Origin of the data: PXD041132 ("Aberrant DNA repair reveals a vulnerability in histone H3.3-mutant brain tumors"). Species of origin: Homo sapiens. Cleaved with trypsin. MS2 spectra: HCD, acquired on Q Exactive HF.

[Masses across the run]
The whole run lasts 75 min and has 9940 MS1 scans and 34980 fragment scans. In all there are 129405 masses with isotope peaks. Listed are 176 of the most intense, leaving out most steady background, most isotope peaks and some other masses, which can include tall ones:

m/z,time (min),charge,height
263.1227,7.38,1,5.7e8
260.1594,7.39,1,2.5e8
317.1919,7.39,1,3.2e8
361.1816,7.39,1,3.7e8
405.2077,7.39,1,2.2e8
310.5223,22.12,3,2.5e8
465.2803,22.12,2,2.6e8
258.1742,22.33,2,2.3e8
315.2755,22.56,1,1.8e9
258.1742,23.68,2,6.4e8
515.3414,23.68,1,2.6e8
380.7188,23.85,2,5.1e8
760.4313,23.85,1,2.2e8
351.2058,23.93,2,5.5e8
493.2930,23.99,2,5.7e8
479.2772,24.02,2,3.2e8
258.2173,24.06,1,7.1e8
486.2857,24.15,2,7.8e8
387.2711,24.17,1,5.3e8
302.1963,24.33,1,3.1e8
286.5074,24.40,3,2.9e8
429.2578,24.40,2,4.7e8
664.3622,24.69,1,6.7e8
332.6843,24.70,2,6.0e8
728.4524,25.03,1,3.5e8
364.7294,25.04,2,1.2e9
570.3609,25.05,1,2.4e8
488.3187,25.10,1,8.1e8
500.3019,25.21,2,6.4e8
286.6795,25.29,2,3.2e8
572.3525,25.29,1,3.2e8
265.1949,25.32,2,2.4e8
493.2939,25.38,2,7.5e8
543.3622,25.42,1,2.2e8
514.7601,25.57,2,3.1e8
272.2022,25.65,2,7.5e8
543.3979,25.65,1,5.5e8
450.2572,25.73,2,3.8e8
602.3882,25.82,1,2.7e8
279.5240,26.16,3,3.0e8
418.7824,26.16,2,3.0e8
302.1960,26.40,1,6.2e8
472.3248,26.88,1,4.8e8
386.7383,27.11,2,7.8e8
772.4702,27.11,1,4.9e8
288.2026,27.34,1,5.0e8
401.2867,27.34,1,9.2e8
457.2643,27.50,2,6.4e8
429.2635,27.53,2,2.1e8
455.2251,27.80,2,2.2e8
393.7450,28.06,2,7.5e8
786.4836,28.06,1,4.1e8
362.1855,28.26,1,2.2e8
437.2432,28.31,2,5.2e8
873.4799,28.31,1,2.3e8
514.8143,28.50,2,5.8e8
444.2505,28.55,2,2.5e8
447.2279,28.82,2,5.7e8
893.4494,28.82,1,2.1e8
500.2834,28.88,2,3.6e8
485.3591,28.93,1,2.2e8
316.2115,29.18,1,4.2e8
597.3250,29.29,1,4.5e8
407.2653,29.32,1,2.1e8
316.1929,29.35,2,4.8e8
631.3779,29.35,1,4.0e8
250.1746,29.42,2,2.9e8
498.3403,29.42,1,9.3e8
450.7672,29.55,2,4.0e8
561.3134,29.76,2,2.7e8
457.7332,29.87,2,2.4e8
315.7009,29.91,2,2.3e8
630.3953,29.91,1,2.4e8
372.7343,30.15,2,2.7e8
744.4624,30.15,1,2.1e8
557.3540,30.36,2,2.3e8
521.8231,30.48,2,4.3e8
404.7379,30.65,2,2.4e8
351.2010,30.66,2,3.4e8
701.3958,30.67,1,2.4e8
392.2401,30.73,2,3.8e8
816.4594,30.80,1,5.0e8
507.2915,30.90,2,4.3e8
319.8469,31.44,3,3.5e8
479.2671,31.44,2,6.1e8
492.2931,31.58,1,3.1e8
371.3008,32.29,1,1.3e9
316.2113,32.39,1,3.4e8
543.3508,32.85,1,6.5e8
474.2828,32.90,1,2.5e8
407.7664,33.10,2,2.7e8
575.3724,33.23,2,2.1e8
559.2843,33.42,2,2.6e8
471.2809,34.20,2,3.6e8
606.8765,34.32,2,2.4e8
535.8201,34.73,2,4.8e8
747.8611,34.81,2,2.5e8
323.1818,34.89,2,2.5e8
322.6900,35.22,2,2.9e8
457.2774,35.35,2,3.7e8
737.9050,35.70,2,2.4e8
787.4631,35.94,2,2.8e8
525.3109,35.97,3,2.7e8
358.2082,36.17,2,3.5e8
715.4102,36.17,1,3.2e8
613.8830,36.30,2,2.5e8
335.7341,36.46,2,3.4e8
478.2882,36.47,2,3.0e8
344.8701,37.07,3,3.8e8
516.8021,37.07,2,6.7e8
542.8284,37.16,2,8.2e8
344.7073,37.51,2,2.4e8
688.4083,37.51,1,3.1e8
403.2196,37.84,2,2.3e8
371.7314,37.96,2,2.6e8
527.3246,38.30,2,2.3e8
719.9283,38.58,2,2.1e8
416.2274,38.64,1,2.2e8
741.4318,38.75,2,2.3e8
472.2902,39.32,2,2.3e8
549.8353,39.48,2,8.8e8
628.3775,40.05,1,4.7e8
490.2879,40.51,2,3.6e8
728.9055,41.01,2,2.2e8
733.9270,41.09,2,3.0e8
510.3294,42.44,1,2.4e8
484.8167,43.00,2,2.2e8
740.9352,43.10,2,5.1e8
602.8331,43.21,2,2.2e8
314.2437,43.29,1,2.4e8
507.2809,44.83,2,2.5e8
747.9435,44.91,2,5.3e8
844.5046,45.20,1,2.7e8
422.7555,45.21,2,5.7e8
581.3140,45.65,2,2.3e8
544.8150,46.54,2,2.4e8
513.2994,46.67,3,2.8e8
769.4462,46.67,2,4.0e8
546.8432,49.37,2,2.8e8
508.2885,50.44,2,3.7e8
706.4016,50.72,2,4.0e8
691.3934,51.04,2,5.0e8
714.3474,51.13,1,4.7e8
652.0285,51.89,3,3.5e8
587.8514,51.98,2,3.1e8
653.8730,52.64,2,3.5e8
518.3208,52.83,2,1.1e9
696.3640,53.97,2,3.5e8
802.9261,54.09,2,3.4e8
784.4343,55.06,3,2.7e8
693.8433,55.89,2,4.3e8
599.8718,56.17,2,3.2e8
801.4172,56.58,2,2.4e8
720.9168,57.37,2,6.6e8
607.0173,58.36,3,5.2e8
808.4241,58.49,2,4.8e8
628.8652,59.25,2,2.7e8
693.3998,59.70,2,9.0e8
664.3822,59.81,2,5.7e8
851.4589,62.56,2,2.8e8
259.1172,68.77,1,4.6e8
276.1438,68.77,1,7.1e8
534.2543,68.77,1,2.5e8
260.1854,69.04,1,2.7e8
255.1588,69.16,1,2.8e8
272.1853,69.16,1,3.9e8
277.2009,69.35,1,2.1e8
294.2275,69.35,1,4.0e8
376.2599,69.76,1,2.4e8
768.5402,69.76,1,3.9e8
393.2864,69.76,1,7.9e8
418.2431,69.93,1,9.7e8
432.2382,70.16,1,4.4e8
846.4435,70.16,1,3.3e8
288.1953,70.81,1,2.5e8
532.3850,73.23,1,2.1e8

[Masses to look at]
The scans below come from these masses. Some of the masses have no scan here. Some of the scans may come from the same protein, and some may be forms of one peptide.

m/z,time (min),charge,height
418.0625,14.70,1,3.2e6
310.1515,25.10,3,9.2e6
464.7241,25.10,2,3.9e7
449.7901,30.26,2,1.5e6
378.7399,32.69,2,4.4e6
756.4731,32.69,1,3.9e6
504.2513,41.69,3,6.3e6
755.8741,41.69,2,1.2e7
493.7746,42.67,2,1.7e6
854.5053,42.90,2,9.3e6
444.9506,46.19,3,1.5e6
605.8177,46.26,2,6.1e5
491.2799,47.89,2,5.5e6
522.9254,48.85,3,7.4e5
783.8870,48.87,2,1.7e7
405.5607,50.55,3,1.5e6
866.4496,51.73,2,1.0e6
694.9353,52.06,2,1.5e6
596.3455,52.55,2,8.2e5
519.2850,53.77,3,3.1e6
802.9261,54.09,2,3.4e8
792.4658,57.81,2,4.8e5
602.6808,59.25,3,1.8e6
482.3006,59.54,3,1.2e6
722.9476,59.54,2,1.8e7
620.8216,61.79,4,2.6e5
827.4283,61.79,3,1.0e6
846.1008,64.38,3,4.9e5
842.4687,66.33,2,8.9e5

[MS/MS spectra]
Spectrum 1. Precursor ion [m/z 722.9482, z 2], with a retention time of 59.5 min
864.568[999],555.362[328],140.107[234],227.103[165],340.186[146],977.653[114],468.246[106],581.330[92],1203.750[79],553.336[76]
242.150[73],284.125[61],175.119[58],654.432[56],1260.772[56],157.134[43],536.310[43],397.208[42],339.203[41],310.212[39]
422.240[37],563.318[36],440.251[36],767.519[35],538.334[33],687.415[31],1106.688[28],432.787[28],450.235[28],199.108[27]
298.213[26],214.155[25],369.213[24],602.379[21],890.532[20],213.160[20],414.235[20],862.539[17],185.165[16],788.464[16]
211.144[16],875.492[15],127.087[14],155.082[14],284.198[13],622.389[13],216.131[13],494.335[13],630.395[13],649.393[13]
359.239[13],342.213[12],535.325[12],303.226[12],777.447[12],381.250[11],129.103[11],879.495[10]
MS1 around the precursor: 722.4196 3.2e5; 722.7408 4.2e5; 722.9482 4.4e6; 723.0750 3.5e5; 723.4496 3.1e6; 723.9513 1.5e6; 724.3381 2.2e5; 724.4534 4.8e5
Sequence: K[+56.0262]GPELPLVPVK[+56.0262]R (prob. 0.80); else [+56.0262]-KGPELPLVPVK[+56.0262]R (prob. 0.10)
The peaks do not settle the modification site.
Protein: U5 small nuclear ribonucleoprotein 40 kDa protein (SNRNP40, Q96DI7)
Fragment ions under the best match: y(1) at 175.119, y(2) at 359.239, y(4) at 555.362, y(5) at 654.432, y(6) at 767.519, y(7) at 864.568, y(7)++ at 432.787, y(8) at 977.653, y(9) at 1106.688, y(10) at 1203.750, y(10)++ at 602.379, y(11) at 1260.772, b(2) at 242.150, b(3) at 339.203, b(4) at 468.246, b(5) at 581.330, b(8) at 890.532, y(2)-NH3 at 342.213, y(4)-NH3 at 538.334, b(4)-H2O at 450.235, b(5)-H2O at 563.318, a(1) at 157.134, a(2) at 214.155, a(4) at 440.251, a(5) at 553.336, a(8) at 862.539, int(GP-CO) at 127.087, int(GP) at 155.082, int(LV-CO) at 185.165, int(PE-CO) at 199.108, int(LP) at 211.144, int(LV) at 213.160, int(PE) at 227.103, int(GPE) at 284.125, int(VK[+56.0262]) at 284.198, int(PLV) at 310.212, int(PEL) at 340.186, int(PVK[+56.0262]) at 381.250, int(GPEL) at 397.208, int(PELPLV) at 649.393

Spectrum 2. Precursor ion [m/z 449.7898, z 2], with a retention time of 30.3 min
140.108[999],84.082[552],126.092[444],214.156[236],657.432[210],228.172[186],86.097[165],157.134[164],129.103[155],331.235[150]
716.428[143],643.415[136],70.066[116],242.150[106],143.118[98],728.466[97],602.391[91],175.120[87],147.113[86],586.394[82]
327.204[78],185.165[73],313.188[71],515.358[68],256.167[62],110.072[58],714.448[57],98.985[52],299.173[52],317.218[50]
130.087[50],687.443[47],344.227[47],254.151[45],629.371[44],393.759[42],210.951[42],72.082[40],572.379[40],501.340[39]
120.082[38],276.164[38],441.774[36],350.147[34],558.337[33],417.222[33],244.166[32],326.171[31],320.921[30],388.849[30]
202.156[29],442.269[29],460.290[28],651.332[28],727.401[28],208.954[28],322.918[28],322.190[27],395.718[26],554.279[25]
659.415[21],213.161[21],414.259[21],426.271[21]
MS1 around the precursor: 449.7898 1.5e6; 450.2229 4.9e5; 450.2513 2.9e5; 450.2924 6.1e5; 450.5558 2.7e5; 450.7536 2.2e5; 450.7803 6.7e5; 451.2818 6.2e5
Sequence: AGIAAK[+56.0262]LAK (prob. 0.90)
Protein: Calpain-2 catalytic subunit (CAPN2, P17655)
Fragment ions: y(1) at 147.113, y(3) at 331.235, y(4) at 515.358, y(5) at 586.394, y(6) at 657.432, b(3) at 242.150, b(4) at 313.188, y(1)-H2O at 129.103, y(1)-NH3 at 130.087, b(6)-NH3++ at 276.164, a(3) at 214.156, int(IAA) at 256.167, int(AAK[+56.0262]) at 327.204, K-NH3 immonium at 84.082, L/I immonium at 86.097

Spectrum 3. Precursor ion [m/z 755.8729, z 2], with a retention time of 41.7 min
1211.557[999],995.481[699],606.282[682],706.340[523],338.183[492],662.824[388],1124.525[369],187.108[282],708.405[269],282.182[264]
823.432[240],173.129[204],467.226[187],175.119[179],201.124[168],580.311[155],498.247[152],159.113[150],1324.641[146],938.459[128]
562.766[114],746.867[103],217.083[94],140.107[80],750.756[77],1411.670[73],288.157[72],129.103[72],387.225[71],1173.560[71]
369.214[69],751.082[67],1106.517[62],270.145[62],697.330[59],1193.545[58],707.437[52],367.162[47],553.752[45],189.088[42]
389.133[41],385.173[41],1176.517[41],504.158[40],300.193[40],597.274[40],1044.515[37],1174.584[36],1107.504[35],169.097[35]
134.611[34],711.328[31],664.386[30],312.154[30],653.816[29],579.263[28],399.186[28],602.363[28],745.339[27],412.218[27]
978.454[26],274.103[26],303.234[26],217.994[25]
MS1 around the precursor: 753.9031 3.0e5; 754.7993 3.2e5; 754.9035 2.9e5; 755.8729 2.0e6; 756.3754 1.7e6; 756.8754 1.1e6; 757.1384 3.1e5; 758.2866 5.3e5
Sequence: VSISEGDDKIEYR (prob. 0.99)
Protein: rRNA 2'-O-methyltransferase fibrillarin (FBL, P22087)
Fragment ions: y(1) at 175.119, y(2) at 338.183, y(3) at 467.226, y(4) at 580.311, y(5) at 708.405, y(6) at 823.432, y(6)++ at 412.218, y(7) at 938.459, y(8) at 995.481, y(8)++ at 498.247, y(9) at 1124.525, y(9)++ at 562.766, y(10) at 1211.557, y(10)++ at 606.282, y(11) at 1324.641, y(11)++ at 662.824, y(12) at 1411.670, y(12)++ at 706.340, b(2) at 187.108, b(3) at 300.193, b(4) at 387.225, b(10) at 1044.515, b(11) at 1173.560, y(8)-NH3 at 978.454, y(9)-H2O at 1106.517, y(9)-NH3 at 1107.504, y(10)-H2O at 1193.545, y(10)-H2O++ at 597.274, y(11)-H2O++ at 653.816, y(12)-H2O++ at 697.330, b(2)-H2O at 169.097, b(3)-H2O at 282.182, b(4)-H2O at 369.214, a(2) at 159.113, precursor-H2O++ at 746.867, int(SI-CO) at 173.129, int(SE-CO) at 189.088, int(SI) at 201.124, int(SE) at 217.083, int(SIS-H2O) at 270.145, int(SEG) at 274.103, int(SIS) at 288.157, int(SEGD) at 389.133

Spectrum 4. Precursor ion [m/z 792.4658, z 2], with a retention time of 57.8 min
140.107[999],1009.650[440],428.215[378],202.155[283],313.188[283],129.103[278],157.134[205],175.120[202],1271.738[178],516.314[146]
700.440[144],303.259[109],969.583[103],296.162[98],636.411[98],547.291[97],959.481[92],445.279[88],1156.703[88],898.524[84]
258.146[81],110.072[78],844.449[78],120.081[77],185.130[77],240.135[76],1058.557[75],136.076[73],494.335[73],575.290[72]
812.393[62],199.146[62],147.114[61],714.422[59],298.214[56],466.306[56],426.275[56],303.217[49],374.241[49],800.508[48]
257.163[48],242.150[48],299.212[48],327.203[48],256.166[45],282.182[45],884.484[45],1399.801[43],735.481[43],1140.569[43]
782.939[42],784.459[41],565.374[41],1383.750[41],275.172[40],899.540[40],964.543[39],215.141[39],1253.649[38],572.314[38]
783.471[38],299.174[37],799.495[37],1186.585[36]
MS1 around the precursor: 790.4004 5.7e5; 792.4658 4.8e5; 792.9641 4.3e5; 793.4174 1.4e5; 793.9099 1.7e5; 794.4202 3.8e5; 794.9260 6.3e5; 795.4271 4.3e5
Sequence: K[+56.0262]QDFPLVK[+56.0262]AAVQK (prob. 0.90)
Protein: V-type proton ATPase subunit E 1 (ATP6V1E1, P36543)
Fragment ions: y(1) at 147.114, y(2) at 275.172, y(3) at 374.241, y(4) at 445.279, y(5) at 516.314, y(6) at 700.440, y(7) at 799.495, y(9) at 1009.650, y(10) at 1156.703, y(11) at 1271.738, y(12) at 1399.801, b(2) at 313.188, b(3) at 428.215, b(4) at 575.290, b(7) at 884.484, y(1)-H2O at 129.103, y(2)-H2O at 257.163, y(2)-NH3 at 258.146, b(2)-NH3 at 296.162, a(1) at 157.134, a(4) at 547.291, precursor-H2O++ at 783.471, int(AAV) at 242.150, int(AVQ) at 299.174, int(K[+56.0262]AA) at 327.203, int(VK[+56.0262]AA) at 426.275, int(PLVK[+56.0262]) at 494.335, int(PLVK[+56.0262]A) at 565.374, int(PLVK[+56.0262]AA) at 636.411, F immonium at 120.081

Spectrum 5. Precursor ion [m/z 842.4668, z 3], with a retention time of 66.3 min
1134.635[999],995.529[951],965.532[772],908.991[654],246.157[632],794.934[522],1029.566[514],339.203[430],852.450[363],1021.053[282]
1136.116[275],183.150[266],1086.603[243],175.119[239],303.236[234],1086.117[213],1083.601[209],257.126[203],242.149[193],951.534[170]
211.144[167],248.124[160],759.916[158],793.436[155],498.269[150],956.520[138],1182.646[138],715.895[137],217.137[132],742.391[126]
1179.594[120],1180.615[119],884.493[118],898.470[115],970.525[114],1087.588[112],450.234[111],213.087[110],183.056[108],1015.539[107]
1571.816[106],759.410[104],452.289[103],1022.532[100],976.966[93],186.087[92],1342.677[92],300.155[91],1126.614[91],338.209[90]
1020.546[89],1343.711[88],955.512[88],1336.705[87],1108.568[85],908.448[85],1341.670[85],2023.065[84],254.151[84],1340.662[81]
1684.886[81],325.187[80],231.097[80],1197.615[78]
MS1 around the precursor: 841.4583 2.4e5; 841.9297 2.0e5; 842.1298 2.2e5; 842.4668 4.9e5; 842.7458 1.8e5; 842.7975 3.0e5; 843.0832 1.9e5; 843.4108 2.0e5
Sequence: AGQPLQLLDASWYLPK[+56.0262]LGRDAR isolated at M+1 (prob. 0.90)
Protein: 3-mercaptopyruvate sulfurtransferase (MPST, P25325)
Fragment ions: y(1) at 175.119, y(2) at 246.157, y(11)++ at 715.895, y(12)++ at 759.410, y(13)++ at 794.934, y(14)++ at 852.450, y(15)++ at 908.991, y(16)++ at 965.532, y(17)++ at 1029.566, y(18)++ at 1086.117, y(19)++ at 1134.635, b(3) at 257.126, y(8)-NH3 at 951.534, y(13)-NH3 at 1571.816, y(16)-H2O++ at 956.520, y(17)-H2O++ at 1020.546, y(17)-NH3++ at 1021.053, b(5)-NH3 at 450.234, b(18)-H2O++ at 995.529, int(PL-CO) at 183.150, int(GQ) at 186.087, int(PL) at 211.144, int(LQ) at 242.149, int(LDA) at 300.155, int(QPL) at 339.203, int(PLQL) at 452.289, y(12)++ iso1 at 759.916

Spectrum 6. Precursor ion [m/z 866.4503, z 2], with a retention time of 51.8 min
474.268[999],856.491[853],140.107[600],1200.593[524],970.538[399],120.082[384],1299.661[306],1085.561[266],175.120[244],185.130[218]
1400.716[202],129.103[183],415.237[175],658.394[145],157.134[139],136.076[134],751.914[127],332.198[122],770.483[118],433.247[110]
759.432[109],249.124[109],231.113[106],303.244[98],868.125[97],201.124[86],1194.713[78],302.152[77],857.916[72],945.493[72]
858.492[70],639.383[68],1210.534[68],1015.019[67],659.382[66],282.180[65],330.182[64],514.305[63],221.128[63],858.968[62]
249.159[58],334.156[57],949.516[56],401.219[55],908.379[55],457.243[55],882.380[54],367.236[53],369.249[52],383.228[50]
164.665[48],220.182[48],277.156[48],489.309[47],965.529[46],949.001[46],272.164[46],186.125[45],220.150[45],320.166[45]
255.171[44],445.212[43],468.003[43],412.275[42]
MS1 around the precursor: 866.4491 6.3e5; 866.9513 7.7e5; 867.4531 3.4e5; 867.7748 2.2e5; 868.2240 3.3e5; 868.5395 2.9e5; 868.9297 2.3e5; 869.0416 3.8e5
Sequence: LAFTVDDNPTK[+56.0262]PTTR (prob. 0.90)
Protein: WW domain-containing oxidoreductase (WWOX, Q9NZC7)
Fragment ions: y(1) at 175.120, y(4) at 474.268, y(5) at 658.394, y(6) at 759.432, y(7) at 856.491, y(8) at 970.538, y(9) at 1085.561, y(10) at 1200.593, y(11) at 1299.661, y(12) at 1400.716, b(2) at 185.130, b(3) at 332.198, b(4) at 433.247, y(4)-NH3 at 457.243, b(4)-H2O at 415.237, b(5)-H2O at 514.305, a(2) at 157.134, int(TV) at 201.124, int(FT-CO) at 221.128, int(FT-H2O) at 231.113, int(FT) at 249.124, int(K[+56.0262]P) at 282.180, int(PTK[+56.0262]) at 383.228, F immonium at 120.082

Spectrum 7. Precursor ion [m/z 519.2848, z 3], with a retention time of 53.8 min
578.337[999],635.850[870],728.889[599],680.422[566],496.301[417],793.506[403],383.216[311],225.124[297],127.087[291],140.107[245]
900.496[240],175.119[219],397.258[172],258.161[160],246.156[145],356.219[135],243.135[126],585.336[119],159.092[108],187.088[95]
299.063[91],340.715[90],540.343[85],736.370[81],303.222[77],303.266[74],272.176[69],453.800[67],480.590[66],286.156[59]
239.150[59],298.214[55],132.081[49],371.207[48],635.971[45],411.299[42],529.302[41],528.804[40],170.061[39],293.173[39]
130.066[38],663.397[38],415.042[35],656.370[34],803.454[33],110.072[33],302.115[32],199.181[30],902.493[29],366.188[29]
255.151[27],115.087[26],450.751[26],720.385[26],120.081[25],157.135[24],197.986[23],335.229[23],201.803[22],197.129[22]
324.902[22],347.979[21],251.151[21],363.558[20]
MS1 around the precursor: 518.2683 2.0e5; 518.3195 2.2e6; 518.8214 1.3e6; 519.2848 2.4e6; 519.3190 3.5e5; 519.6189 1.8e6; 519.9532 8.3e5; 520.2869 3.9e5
Sequence: VWDVRPFAPK[+56.0262]ER (prob. 0.70)
Protein: U5 small nuclear ribonucleoprotein 40 kDa protein (SNRNP40, Q96DI7), if the peptide is right
Fragment ions: y(1) at 175.119, y(4) at 585.336, y(4)++ at 293.173, y(5) at 656.370, y(7) at 900.496, y(7)++ at 450.751, y(8)++ at 528.804, y(9)++ at 578.337, y(10)++ at 635.850, y(11)++ at 728.889, b(2) at 286.156, a(2) at 258.161, int(WD) at 302.115, int(DVR) at 371.207, F immonium at 120.081, W immonium at 159.092, y(8)++ iso1 at 529.302

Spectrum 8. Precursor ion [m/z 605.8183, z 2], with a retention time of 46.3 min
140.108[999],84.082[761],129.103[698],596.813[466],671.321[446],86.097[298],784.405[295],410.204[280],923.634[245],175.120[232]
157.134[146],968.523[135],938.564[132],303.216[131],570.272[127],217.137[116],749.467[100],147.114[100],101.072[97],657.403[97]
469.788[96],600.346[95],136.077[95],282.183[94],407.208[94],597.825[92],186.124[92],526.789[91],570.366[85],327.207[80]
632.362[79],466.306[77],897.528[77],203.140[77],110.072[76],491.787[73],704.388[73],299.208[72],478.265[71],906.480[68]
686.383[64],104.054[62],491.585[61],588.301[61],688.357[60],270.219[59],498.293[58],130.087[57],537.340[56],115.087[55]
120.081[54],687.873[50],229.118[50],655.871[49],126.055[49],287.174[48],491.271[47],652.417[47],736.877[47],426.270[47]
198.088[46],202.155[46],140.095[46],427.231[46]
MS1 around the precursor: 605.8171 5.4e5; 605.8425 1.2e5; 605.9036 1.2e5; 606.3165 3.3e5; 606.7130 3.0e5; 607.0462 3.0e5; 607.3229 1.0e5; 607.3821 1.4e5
Sequence: QNK[+56.0262]LTYTMR (prob. 0.90)
Protein: U5 small nuclear ribonucleoprotein 40 kDa protein (SNRNP40, Q96DI7)
Fragment ions: y(1) at 175.120, y(3) at 407.208, y(4) at 570.272, y(5) at 671.321, y(6) at 784.405, y(7) at 968.523, b(3) at 427.231, b(3)-NH3 at 410.204, a(1) at 101.072, precursor-H2O++ at 596.813, L/I immonium at 86.097, M immonium at 104.054, Y immonium at 136.077

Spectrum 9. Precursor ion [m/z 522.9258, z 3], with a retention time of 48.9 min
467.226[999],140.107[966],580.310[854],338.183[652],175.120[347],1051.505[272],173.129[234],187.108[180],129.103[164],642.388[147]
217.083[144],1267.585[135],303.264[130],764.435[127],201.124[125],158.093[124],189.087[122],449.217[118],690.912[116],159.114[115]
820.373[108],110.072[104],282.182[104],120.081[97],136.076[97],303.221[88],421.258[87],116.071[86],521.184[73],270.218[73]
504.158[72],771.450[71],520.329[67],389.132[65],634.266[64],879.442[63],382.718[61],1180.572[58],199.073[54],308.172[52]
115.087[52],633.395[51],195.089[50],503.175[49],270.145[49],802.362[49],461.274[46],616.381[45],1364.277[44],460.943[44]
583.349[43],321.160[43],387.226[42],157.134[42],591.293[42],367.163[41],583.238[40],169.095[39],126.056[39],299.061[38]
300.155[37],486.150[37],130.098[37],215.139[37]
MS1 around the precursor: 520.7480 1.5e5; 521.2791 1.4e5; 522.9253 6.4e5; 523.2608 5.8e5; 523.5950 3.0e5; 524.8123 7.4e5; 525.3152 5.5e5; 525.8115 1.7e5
Compared with scan 3, the neutral mass is about 56.02 Da heavier. Shared peaks include that scan's b(2), b(4), y(1), y(2), y(3) and y(4). Moved by the same mass: that scan's y(5) to 764.435, y(8) to 1051.505, y(10) to 1267.585.
Sequence: VSISEGDDK[+56.0262]IEYR (prob. 0.90)
Protein: rRNA 2'-O-methyltransferase fibrillarin (FBL, P22087)
Fragment ions: y(1) at 175.120, y(2) at 338.183, y(3) at 467.226, y(4) at 580.310, y(5) at 764.435, y(5)++ at 382.718, y(8) at 1051.505, y(10) at 1267.585, b(2) at 187.108, b(4) at 387.226, y(1)-NH3 at 158.093, y(2)-NH3 at 321.160, y(3)-H2O at 449.217, b(2)-H2O at 169.095, b(3)-H2O at 282.182, a(2) at 159.114, int(SI-CO) at 173.129, int(SE-CO) at 189.087, int(SE-H2O) at 199.073, int(SI) at 201.124, int(SE) at 217.083, int(DK[+56.0262]) at 300.155, int(SEGD) at 389.132, Y immonium at 136.076

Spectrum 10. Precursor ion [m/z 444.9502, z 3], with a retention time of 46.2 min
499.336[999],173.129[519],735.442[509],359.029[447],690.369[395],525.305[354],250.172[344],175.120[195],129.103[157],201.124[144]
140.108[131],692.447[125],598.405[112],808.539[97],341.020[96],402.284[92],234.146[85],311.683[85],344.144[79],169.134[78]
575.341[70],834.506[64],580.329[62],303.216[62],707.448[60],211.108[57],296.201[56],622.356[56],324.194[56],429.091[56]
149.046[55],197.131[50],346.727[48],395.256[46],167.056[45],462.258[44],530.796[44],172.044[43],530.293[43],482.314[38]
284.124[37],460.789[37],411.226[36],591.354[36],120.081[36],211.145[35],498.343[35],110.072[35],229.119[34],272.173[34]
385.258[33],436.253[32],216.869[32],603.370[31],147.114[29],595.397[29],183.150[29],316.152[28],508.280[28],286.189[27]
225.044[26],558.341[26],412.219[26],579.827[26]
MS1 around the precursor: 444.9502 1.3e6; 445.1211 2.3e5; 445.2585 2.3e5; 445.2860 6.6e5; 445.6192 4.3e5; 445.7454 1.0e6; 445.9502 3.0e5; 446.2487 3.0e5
Sequence: KGPELPLVPVKR (prob. 0.99)
Protein: U5 small nuclear ribonucleoprotein 40 kDa protein (SNRNP40, Q96DI7)
Fragment ions: y(1) at 175.120, y(2) at 303.216, y(3) at 402.284, y(4) at 499.336, y(4)++ at 250.172, y(5) at 598.405, y(7) at 808.539, b(4) at 412.219, b(5) at 525.305, b(6) at 622.356, b(6)++ at 311.683, b(7) at 735.442, b(8) at 834.506, y(2)-NH3 at 286.189, y(3)-NH3 at 385.258, y(4)-NH3 at 482.314, b(5)-NH3 at 508.280, a(7) at 707.448, int(VP-CO) at 169.134, int(LP-CO) at 183.150, int(VP) at 197.131, int(LP) at 211.145, int(GPE) at 284.124
Looks chimeric with: SLDLDISK/2 at m/z 445.75, with y(1) at 147.114, b(2) at 201.124, y(2) at 234.146, b(3) at 316.152, y(4) at 462.258, y(5) at 575.341, y(6) at 690.369

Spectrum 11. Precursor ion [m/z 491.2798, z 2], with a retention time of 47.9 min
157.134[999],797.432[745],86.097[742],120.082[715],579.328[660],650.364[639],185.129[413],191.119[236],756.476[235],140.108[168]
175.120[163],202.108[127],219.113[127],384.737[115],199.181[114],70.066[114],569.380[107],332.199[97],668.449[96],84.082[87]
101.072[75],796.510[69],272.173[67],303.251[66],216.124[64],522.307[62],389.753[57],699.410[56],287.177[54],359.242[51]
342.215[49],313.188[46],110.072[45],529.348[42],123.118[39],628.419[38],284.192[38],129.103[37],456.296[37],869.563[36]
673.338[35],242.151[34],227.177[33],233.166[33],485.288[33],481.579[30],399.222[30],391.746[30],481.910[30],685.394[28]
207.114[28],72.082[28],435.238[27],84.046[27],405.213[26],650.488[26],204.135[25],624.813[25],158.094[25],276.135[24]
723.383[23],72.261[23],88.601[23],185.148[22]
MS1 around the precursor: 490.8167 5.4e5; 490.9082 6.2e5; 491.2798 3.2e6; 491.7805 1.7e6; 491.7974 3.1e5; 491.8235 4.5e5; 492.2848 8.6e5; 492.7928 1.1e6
Sequence: AIFAGYK[+56.0262]R (prob. 0.90)
Protein: Large ribosomal subunit protein eL33 (RPL35A, P18077)
Fragment ions: y(1) at 175.120, y(2) at 359.242, y(3) at 522.307, y(4) at 579.328, y(5) at 650.364, y(6) at 797.432, y(6)++ at 399.222, b(2) at 185.129, b(3) at 332.199, y(1)-NH3 at 158.094, y(2)-NH3 at 342.215, a(2) at 157.134, int(FA-CO) at 191.119, int(FA) at 219.113, int(FAG) at 276.135, int(GYK[+56.0262]) at 405.213, L/I immonium at 86.097, F immonium at 120.082

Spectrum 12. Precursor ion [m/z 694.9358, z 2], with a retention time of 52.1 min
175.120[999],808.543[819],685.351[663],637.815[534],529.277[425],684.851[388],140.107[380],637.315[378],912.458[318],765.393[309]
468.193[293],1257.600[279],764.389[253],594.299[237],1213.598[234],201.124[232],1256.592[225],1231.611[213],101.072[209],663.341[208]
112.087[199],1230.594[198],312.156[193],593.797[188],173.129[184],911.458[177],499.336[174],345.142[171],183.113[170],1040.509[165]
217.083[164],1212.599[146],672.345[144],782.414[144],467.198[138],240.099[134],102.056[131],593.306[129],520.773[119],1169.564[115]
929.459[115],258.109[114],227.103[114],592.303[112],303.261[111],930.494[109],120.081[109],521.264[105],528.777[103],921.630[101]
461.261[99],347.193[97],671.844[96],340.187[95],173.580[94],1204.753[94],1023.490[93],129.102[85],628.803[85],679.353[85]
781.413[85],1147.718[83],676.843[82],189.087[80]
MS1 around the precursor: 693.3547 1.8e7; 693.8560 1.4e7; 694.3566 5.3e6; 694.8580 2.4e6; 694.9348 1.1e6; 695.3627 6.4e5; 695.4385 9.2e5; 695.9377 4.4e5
Relative to scan 10, the neutral mass is about 56.03 Da heavier. Recurring here: scan 10's y(1), y(4) and y(7).
Sequence: K[+56.0262]GPELPLVPVKR (prob. 0.90)
Protein: U5 small nuclear ribonucleoprotein 40 kDa protein (SNRNP40, Q96DI7)
Fragment ions: y(1) at 175.120, y(4) at 499.336, y(7) at 808.543, y(8) at 921.630, y(10) at 1147.718, y(11) at 1204.753, E immonium at 102.056, R-NH3 immonium at 112.087

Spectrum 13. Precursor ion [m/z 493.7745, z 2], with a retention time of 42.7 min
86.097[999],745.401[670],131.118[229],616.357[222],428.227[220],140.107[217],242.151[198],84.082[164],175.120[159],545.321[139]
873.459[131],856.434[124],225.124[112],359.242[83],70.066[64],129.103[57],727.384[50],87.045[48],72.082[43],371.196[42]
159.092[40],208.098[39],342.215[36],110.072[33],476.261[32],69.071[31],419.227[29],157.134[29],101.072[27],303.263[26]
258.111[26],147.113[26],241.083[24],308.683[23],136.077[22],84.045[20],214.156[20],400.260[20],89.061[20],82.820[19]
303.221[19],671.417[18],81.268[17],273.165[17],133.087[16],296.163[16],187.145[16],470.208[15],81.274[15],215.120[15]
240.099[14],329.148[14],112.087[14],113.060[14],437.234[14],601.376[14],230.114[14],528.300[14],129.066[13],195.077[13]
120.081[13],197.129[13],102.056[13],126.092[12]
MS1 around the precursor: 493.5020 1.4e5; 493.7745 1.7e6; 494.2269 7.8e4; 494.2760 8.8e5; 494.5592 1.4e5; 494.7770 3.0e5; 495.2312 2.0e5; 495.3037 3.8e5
Sequence: IQEAWK[+56.0262]R (prob. 0.90)
Protein: Sideroflexin-4 (SFXN4, Q6P4A7)
Fragment ions: y(1) at 175.120, y(2) at 359.242, y(3) at 545.321, y(4) at 616.357, y(4)++ at 308.683, y(5) at 745.401, y(6) at 873.459, y(6)++ at 437.234, b(2) at 242.151, b(3) at 371.196, y(2)-NH3 at 342.215, y(3)-NH3 at 528.300, y(5)-H2O at 727.384, y(6)-NH3 at 856.434, y(6)-H2O++ at 428.227, b(2)-NH3 at 225.124, a(2) at 214.156, int(QE-CO) at 230.114, int(QE-H2O) at 240.099, int(QE) at 258.111, int(QEA) at 329.148, E-H2O immonium at 84.045, L/I immonium at 86.097, Q immonium at 101.072, E immonium at 102.056, R-NH3 immonium at 112.087, W immonium at 159.092

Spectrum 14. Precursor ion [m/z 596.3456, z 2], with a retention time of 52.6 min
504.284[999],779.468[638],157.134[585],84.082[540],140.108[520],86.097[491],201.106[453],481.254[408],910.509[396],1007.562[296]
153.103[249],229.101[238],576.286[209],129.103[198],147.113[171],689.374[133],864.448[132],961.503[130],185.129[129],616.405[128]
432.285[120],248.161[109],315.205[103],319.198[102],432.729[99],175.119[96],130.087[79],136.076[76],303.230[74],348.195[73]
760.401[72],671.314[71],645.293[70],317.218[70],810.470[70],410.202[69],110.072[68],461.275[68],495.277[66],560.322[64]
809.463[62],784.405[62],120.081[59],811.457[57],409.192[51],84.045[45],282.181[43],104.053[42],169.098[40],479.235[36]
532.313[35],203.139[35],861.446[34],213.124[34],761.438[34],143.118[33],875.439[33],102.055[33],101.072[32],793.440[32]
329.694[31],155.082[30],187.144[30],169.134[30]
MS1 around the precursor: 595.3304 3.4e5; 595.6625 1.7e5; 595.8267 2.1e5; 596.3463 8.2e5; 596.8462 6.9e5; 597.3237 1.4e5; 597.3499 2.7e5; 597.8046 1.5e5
Sequence: AIPMYK[+56.0262]IATK (prob. 0.90)
Protein: V-type proton ATPase subunit E 1 (ATP6V1E1, P36543)
Fragment ions: y(1) at 147.113, y(2) at 248.161, y(3) at 319.198, y(4) at 432.285, y(5) at 616.405, y(6) at 779.468, y(7) at 910.509, y(8) at 1007.562, y(8)++ at 504.284, b(2) at 185.129, b(3) at 282.181, b(5) at 576.286, b(6) at 760.401, y(1)-H2O at 129.103, y(1)-NH3 at 130.087, y(8)-H2O++ at 495.277, a(2) at 157.134, int(PM-CO) at 201.106, int(PM) at 229.101, int(YK[+56.0262]) at 348.195, int(YK[+56.0262]I) at 461.275, int(MYK[+56.0262]) at 479.235, int(YK[+56.0262]IA) at 532.313, int(PMYK[+56.0262]I) at 689.374, K-NH3 immonium at 84.082, L/I immonium at 86.097, M immonium at 104.053, Y immonium at 136.076

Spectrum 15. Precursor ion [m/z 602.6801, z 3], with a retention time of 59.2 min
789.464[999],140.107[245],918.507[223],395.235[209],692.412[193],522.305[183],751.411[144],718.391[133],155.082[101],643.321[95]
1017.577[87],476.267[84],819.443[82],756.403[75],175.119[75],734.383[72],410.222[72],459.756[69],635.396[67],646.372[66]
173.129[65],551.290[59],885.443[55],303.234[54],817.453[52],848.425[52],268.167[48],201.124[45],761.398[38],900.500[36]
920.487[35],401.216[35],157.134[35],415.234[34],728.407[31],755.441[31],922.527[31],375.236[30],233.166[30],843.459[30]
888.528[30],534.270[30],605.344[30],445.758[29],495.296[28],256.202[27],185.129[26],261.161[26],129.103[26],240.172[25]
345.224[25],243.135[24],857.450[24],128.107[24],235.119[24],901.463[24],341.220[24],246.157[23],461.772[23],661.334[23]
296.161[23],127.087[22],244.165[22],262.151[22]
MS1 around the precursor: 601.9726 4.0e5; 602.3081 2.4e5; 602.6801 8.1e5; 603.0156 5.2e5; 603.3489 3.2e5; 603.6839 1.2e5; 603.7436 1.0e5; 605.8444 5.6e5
Sequence: VTPHGLEK[+56.0262]VPGIFISR (prob. 0.90)
Protein: Partitioning defective 6 homolog gamma (PARD6G, Q9BYG4) (or a close relative)
Fragment ions: y(1) at 175.119, y(2) at 262.151, y(3) at 375.236, y(4) at 522.305, y(6) at 692.412, y(7) at 789.464, y(7)++ at 395.235, y(8) at 888.528, b(2) at 201.124, b(6) at 605.344, b(7) at 734.383, b(8) at 918.507, b(8)++ at 459.756, b(9) at 1017.577, b(8)-H2O at 900.500, a(2) at 173.129, int(PG-CO) at 127.087, int(PG) at 155.082, int(IF-CO) at 233.166, int(PH) at 235.119, int(LE) at 243.135, int(IF) at 261.161, int(PGI) at 268.167, int(PGIF) at 415.234, int(PHGLE) at 534.270, int(PHGLEK[+56.0262]) at 718.391

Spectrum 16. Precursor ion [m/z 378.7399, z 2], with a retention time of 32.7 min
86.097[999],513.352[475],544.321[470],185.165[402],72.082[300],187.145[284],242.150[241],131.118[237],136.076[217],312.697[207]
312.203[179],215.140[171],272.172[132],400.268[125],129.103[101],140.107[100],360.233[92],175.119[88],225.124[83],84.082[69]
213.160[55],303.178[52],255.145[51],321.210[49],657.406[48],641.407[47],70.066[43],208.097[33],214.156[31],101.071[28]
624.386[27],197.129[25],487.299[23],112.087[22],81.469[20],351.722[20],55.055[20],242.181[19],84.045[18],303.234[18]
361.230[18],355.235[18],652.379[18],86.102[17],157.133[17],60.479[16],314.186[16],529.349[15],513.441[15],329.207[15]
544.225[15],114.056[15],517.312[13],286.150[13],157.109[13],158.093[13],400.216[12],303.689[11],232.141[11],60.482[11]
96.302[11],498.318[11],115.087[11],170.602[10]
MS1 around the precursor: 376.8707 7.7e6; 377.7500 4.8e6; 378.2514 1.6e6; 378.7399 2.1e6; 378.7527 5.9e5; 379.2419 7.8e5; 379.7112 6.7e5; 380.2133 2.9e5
Sequence: VIGK[+56.0262]AGR (prob. 0.90)
Protein: Large ribosomal subunit protein uL2m (MRPL2, Q5T653)
Fragment ions: y(1) at 175.119, y(2) at 232.141, y(3) at 303.178, y(4) at 487.299, y(5) at 544.321, y(6) at 657.406, y(6)++ at 329.207, b(2) at 213.160, y(1)-H2O at 157.109, y(1)-NH3 at 158.093, y(3)-NH3 at 286.150, a(2) at 185.165, int(GK[+56.0262]-CO) at 214.156, int(GK[+56.0262]) at 242.150, int(IGK[+56.0262]) at 355.235, V immonium at 72.082, L/I immonium at 86.097, R-NH3 immonium at 112.087

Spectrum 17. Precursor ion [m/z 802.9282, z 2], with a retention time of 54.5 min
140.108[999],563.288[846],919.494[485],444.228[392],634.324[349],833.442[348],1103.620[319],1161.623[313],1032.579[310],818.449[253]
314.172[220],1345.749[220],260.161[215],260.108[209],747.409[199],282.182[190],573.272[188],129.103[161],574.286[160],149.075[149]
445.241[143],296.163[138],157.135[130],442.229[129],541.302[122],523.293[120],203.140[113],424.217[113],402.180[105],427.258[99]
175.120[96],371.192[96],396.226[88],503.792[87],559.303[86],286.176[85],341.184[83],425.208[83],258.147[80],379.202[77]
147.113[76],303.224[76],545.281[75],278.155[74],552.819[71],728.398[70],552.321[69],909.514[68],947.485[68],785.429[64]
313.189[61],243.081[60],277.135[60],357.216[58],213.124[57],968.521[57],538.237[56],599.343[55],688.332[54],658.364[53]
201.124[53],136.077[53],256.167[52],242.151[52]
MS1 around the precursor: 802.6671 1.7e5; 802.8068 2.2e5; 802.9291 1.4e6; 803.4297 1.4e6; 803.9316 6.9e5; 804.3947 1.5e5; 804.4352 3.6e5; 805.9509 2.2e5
Sequence: unidentified

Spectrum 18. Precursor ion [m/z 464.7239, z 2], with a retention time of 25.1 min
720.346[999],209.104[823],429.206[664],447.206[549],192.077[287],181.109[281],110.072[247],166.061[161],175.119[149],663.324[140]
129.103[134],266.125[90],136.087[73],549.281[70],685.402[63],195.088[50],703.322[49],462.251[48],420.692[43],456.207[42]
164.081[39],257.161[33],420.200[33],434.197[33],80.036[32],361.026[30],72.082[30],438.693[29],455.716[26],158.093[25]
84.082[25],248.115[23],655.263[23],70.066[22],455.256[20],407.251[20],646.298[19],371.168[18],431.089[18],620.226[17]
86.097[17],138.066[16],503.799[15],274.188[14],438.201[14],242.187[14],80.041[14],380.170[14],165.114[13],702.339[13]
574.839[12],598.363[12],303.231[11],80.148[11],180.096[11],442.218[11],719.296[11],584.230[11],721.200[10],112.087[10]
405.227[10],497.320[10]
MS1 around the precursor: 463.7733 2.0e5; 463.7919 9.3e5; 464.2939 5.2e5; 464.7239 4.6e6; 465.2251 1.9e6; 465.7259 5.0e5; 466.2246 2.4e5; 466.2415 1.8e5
Sequence: AHGNSGMVR (prob. 0.99)
Protein: Large ribosomal subunit protein eL33 (RPL35A, P18077)
Fragment ions: y(1) at 175.119, y(2) at 274.188, y(3) at 405.227, y(4) at 462.251, y(5) at 549.281, y(6) at 663.324, y(7) at 720.346, y(8)++ at 429.206, b(2) at 209.104, b(3) at 266.125, b(4) at 380.170, b(7) at 655.263, y(1)-NH3 at 158.093, y(2)-NH3 at 257.161, y(6)-NH3 at 646.298, y(7)-H2O at 702.339, y(7)-NH3 at 703.322, y(8)-H2O++ at 420.200, y(8)-NH3++ at 420.692, b(3)-H2O at 248.115, a(2) at 181.109, precursor-H2O++ at 455.716, precursor-NH3++ at 456.207, int(HG) at 195.088, V immonium at 72.082, H immonium at 110.072, R-NH3 immonium at 112.087

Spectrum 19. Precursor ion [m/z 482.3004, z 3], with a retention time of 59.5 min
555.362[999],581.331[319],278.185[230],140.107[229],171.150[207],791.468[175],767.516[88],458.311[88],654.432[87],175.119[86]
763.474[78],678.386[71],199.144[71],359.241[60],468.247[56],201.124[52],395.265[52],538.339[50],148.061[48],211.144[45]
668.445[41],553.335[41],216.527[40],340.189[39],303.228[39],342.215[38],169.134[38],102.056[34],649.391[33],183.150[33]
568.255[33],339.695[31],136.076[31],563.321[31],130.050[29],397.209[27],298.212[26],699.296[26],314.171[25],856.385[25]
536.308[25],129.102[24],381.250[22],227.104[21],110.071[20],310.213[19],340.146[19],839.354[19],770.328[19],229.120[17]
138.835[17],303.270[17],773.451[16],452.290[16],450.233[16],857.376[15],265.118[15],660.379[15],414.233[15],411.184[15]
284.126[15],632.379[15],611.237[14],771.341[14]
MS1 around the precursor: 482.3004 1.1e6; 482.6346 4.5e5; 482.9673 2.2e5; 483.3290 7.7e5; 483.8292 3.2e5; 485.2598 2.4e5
Sequence: [+56.0262]-KGPELPLVPVK[+56.0262]R (prob. 0.30); else K[+56.0262]GPELPLVPVK[+56.0262]R (prob. 0.30)
The peaks do not settle the modification site.
Protein: U5 small nuclear ribonucleoprotein 40 kDa protein (SNRNP40, Q96DI7), if the peptide is right
Fragment ions under the best match: y(1) at 175.119, y(2) at 359.241, y(3) at 458.311, y(4) at 555.362, y(4)++ at 278.185, y(5) at 654.432, y(6) at 767.516, b(4) at 468.247, b(5) at 581.331, b(6) at 678.386, b(6)++ at 339.695, b(7) at 791.468, y(2)-NH3 at 342.215, y(4)-NH3 at 538.339, b(4)-H2O at 450.233, b(5)-H2O at 563.321, b(6)-H2O at 660.379, b(7)-H2O at 773.451, a(5) at 553.335, a(7) at 763.474, int(LP-CO) at 183.150, int(LP) at 211.144, int(PE) at 227.104, int(GPE) at 284.126, int(PLV) at 310.213, int(PEL) at 340.189, int(PVK[+56.0262]) at 381.250, int(GPEL) at 397.209, int(PELPLV) at 649.391, E immonium at 102.056

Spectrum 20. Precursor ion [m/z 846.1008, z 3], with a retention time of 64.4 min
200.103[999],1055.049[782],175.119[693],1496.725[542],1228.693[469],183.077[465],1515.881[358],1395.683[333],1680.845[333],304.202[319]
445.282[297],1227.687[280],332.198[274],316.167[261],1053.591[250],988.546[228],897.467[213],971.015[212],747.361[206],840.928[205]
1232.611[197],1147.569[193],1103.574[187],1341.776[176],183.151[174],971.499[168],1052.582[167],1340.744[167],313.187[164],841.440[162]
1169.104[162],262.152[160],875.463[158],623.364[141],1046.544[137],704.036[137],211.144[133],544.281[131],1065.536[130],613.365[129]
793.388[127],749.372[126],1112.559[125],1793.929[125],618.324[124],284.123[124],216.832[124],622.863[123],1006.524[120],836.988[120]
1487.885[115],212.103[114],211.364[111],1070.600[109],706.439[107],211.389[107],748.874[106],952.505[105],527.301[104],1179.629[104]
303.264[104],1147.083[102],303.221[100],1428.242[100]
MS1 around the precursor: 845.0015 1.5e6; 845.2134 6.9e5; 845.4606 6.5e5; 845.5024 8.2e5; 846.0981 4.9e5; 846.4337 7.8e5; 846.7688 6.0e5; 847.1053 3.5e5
Sequence: AQLDPAFIK[+56.0262]TYEDIKENLESR (prob. 0.90)
Protein: 3-mercaptopyruvate sulfurtransferase (MPST, P25325)
Fragment ions: y(1) at 175.119, y(2) at 262.152, y(5) at 618.324, y(6) at 747.361, y(7) at 875.463, y(8) at 988.546, y(9) at 1103.574, y(10) at 1232.611, y(11) at 1395.683, y(12) at 1496.725, y(12)++ at 748.874, y(13) at 1680.845, y(13)++ at 840.928, y(14) at 1793.929, y(14)++ at 897.467, y(15)++ at 971.015, y(16)++ at 1006.524, y(17)++ at 1055.049, y(18)++ at 1112.559, y(19)++ at 1169.104, b(2) at 200.103, b(3) at 313.187, y(17)-NH3++ at 1046.544, b(2)-NH3 at 183.077, int(DPA) at 284.123, int(PAF) at 316.167, int(AFI) at 332.198, int(FIK[+56.0262]) at 445.282, y(12)++ iso1 at 749.372

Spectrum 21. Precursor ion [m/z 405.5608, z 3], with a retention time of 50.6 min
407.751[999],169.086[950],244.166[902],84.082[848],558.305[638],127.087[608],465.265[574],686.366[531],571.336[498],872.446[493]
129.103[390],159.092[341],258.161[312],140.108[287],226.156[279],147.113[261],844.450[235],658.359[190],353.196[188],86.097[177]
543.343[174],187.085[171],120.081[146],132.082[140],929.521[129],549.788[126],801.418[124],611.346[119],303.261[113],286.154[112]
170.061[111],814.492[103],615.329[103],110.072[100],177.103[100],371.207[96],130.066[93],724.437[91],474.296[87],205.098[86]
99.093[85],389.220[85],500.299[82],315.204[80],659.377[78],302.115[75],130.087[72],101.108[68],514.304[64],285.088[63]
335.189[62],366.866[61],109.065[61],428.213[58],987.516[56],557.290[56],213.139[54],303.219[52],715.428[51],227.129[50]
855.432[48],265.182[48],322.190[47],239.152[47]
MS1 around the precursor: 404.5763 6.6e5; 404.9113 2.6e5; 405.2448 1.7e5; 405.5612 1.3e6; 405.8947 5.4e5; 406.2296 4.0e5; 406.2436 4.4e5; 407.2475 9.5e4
Sequence: VWDVRPFAPK (prob. 0.99)
Protein: U5 small nuclear ribonucleoprotein 40 kDa protein (SNRNP40, Q96DI7)
Fragment ions: y(1) at 147.113, y(2) at 244.166, y(3) at 315.204, y(6) at 715.428, y(7) at 814.492, y(7)++ at 407.751, y(8) at 929.521, y(8)++ at 465.265, y(9)++ at 558.305, b(2) at 286.154, y(1)-H2O at 129.103, y(1)-NH3 at 130.087, y(2)-H2O at 226.156, y(9)-NH3++ at 549.788, a(2) at 258.161, int(DVR) at 371.207, int(VRPF) at 500.299, K-NH3 immonium at 84.082, K immonium at 101.108, F immonium at 120.081, W immonium at 159.092

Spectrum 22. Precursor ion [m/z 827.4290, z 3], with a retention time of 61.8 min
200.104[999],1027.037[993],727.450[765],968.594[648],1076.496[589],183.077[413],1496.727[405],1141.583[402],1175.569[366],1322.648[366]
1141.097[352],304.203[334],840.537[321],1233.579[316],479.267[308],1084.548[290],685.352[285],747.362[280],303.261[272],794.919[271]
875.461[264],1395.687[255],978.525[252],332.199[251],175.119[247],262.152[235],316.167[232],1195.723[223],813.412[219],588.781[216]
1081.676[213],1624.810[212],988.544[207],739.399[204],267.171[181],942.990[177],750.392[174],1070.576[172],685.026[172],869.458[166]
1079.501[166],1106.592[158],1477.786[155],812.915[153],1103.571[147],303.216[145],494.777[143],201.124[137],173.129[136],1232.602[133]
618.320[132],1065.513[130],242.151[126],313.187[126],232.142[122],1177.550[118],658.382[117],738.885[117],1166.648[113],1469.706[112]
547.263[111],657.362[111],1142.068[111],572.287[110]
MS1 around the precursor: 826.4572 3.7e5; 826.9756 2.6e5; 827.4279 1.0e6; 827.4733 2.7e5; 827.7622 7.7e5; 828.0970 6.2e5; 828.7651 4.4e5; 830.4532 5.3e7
Compared with scan 20, this peptide measures about 56.02 Da lighter. The peaks in common include scan 20's y(2), y(5), y(6), y(7), y(8), y(9), y(11) and y(12). Moved by the same mass, divided by the ion's charge: scan 20's y(13) to 1624.810, y(13)++ to 812.915, y(14)++ to 869.458, y(15)++ to 942.990, y(17)++ to 1027.037.
Sequence: AQLDPAFIKTYEDIKENLESR (prob. 0.99)
Protein: 3-mercaptopyruvate sulfurtransferase (MPST, P25325)
Fragment ions: y(1) at 175.119, y(2) at 262.152, y(5) at 618.320, y(6) at 747.362, y(7) at 875.461, y(8) at 988.544, y(8)++ at 494.777, y(9) at 1103.571, y(11) at 1395.687, y(12) at 1496.727, y(13) at 1624.810, y(13)++ at 812.915, y(14)++ at 869.458, y(15)++ at 942.990, y(17)++ at 1027.037, y(18)++ at 1084.548, y(19)++ at 1141.097, b(2) at 200.104, b(3) at 313.187, b(2)-NH3 at 183.077, int(QL) at 242.151, int(PAF) at 316.167, int(AFI) at 332.199, y(13)++ iso1 at 813.412

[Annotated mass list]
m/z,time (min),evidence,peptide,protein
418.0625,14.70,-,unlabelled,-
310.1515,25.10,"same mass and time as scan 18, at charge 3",AHGNSGMVR,RPL35A
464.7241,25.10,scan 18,AHGNSGMVR,RPL35A
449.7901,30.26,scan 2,AGIAAK[+56.0262]LAK,CAPN2
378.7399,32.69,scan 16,VIGK[+56.0262]AGR,MRPL2
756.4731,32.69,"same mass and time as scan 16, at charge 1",VIGK[+56.0262]AGR,MRPL2
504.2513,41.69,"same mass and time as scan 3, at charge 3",VSISEGDDKIEYR,FBL
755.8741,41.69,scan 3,VSISEGDDKIEYR,FBL
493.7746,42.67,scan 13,IQEAWK[+56.0262]R,SFXN4
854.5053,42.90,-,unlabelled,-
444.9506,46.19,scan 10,KGPELPLVPVKR,SNRNP40
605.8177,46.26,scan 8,QNK[+56.0262]LTYTMR,SNRNP40
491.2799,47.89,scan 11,AIFAGYK[+56.0262]R,RPL35A
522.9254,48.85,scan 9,VSISEGDDK[+56.0262]IEYR,FBL
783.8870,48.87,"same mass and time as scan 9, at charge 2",VSISEGDDK[+56.0262]IEYR,FBL
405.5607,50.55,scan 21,VWDVRPFAPK,SNRNP40
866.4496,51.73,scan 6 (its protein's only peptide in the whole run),LAFTVDDNPTK[+56.0262]PTTR,WWOX (rests on one peptide)
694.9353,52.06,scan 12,K[+56.0262]GPELPLVPVKR,SNRNP40
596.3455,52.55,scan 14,AIPMYK[+56.0262]IATK,ATP6V1E1
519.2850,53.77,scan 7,VWDVRPFAPK[+56.0262]ER (uncertain),"SNRNP40, if the peptide is right"
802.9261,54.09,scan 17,unlabelled,-
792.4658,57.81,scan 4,K[+56.0262]QDFPLVK[+56.0262]AAVQK,ATP6V1E1
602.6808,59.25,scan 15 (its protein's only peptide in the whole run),VTPHGLEK[+56.0262]VPGIFISR,PARD6G (or a close relative) (rests on one peptide)
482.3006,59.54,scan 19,[+56.0262]-KGPELPLVPVK[+56.0262]R (only a guess),"SNRNP40, if the peptide is right"
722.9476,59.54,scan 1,K[+56.0262]GPELPLVPVK[+56.0262]R (site uncertain),SNRNP40
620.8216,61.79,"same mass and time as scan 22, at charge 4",AQLDPAFIKTYEDIKENLESR,MPST
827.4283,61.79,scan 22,AQLDPAFIKTYEDIKENLESR,MPST
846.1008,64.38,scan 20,AQLDPAFIK[+56.0262]TYEDIKENLESR,MPST
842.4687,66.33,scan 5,AGQPLQLLDASWYLPK[+56.0262]LGRDAR isolated at M+1,MPST

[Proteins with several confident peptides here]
- Scans 1, 8, 10, 12 and 21: 3 peptides of U5 small nuclear ribonucleoprotein 40 kDa protein (SNRNP40, Q96DI7). These scans cover residues 8-19, 224-232 and 261-270 of its 357 residues. Scans 7 and 19 may belong here too.
- Scans 4 and 14: 2 peptides of V-type proton ATPase subunit E 1 (ATP6V1E1, P36543). These scans cover residues 138-160 of its 226 residues.
- Scans 5, 20 and 22: 2 peptides of 3-mercaptopyruvate sulfurtransferase (MPST, P25325). These scans cover residues 25-46 and 156-176 of its 297 residues.
- Scans 11 and 18: 2 peptides of Large ribosomal subunit protein eL33 (RPL35A, P18077). These scans cover residues 9-16 and 77-85 of its 110 residues.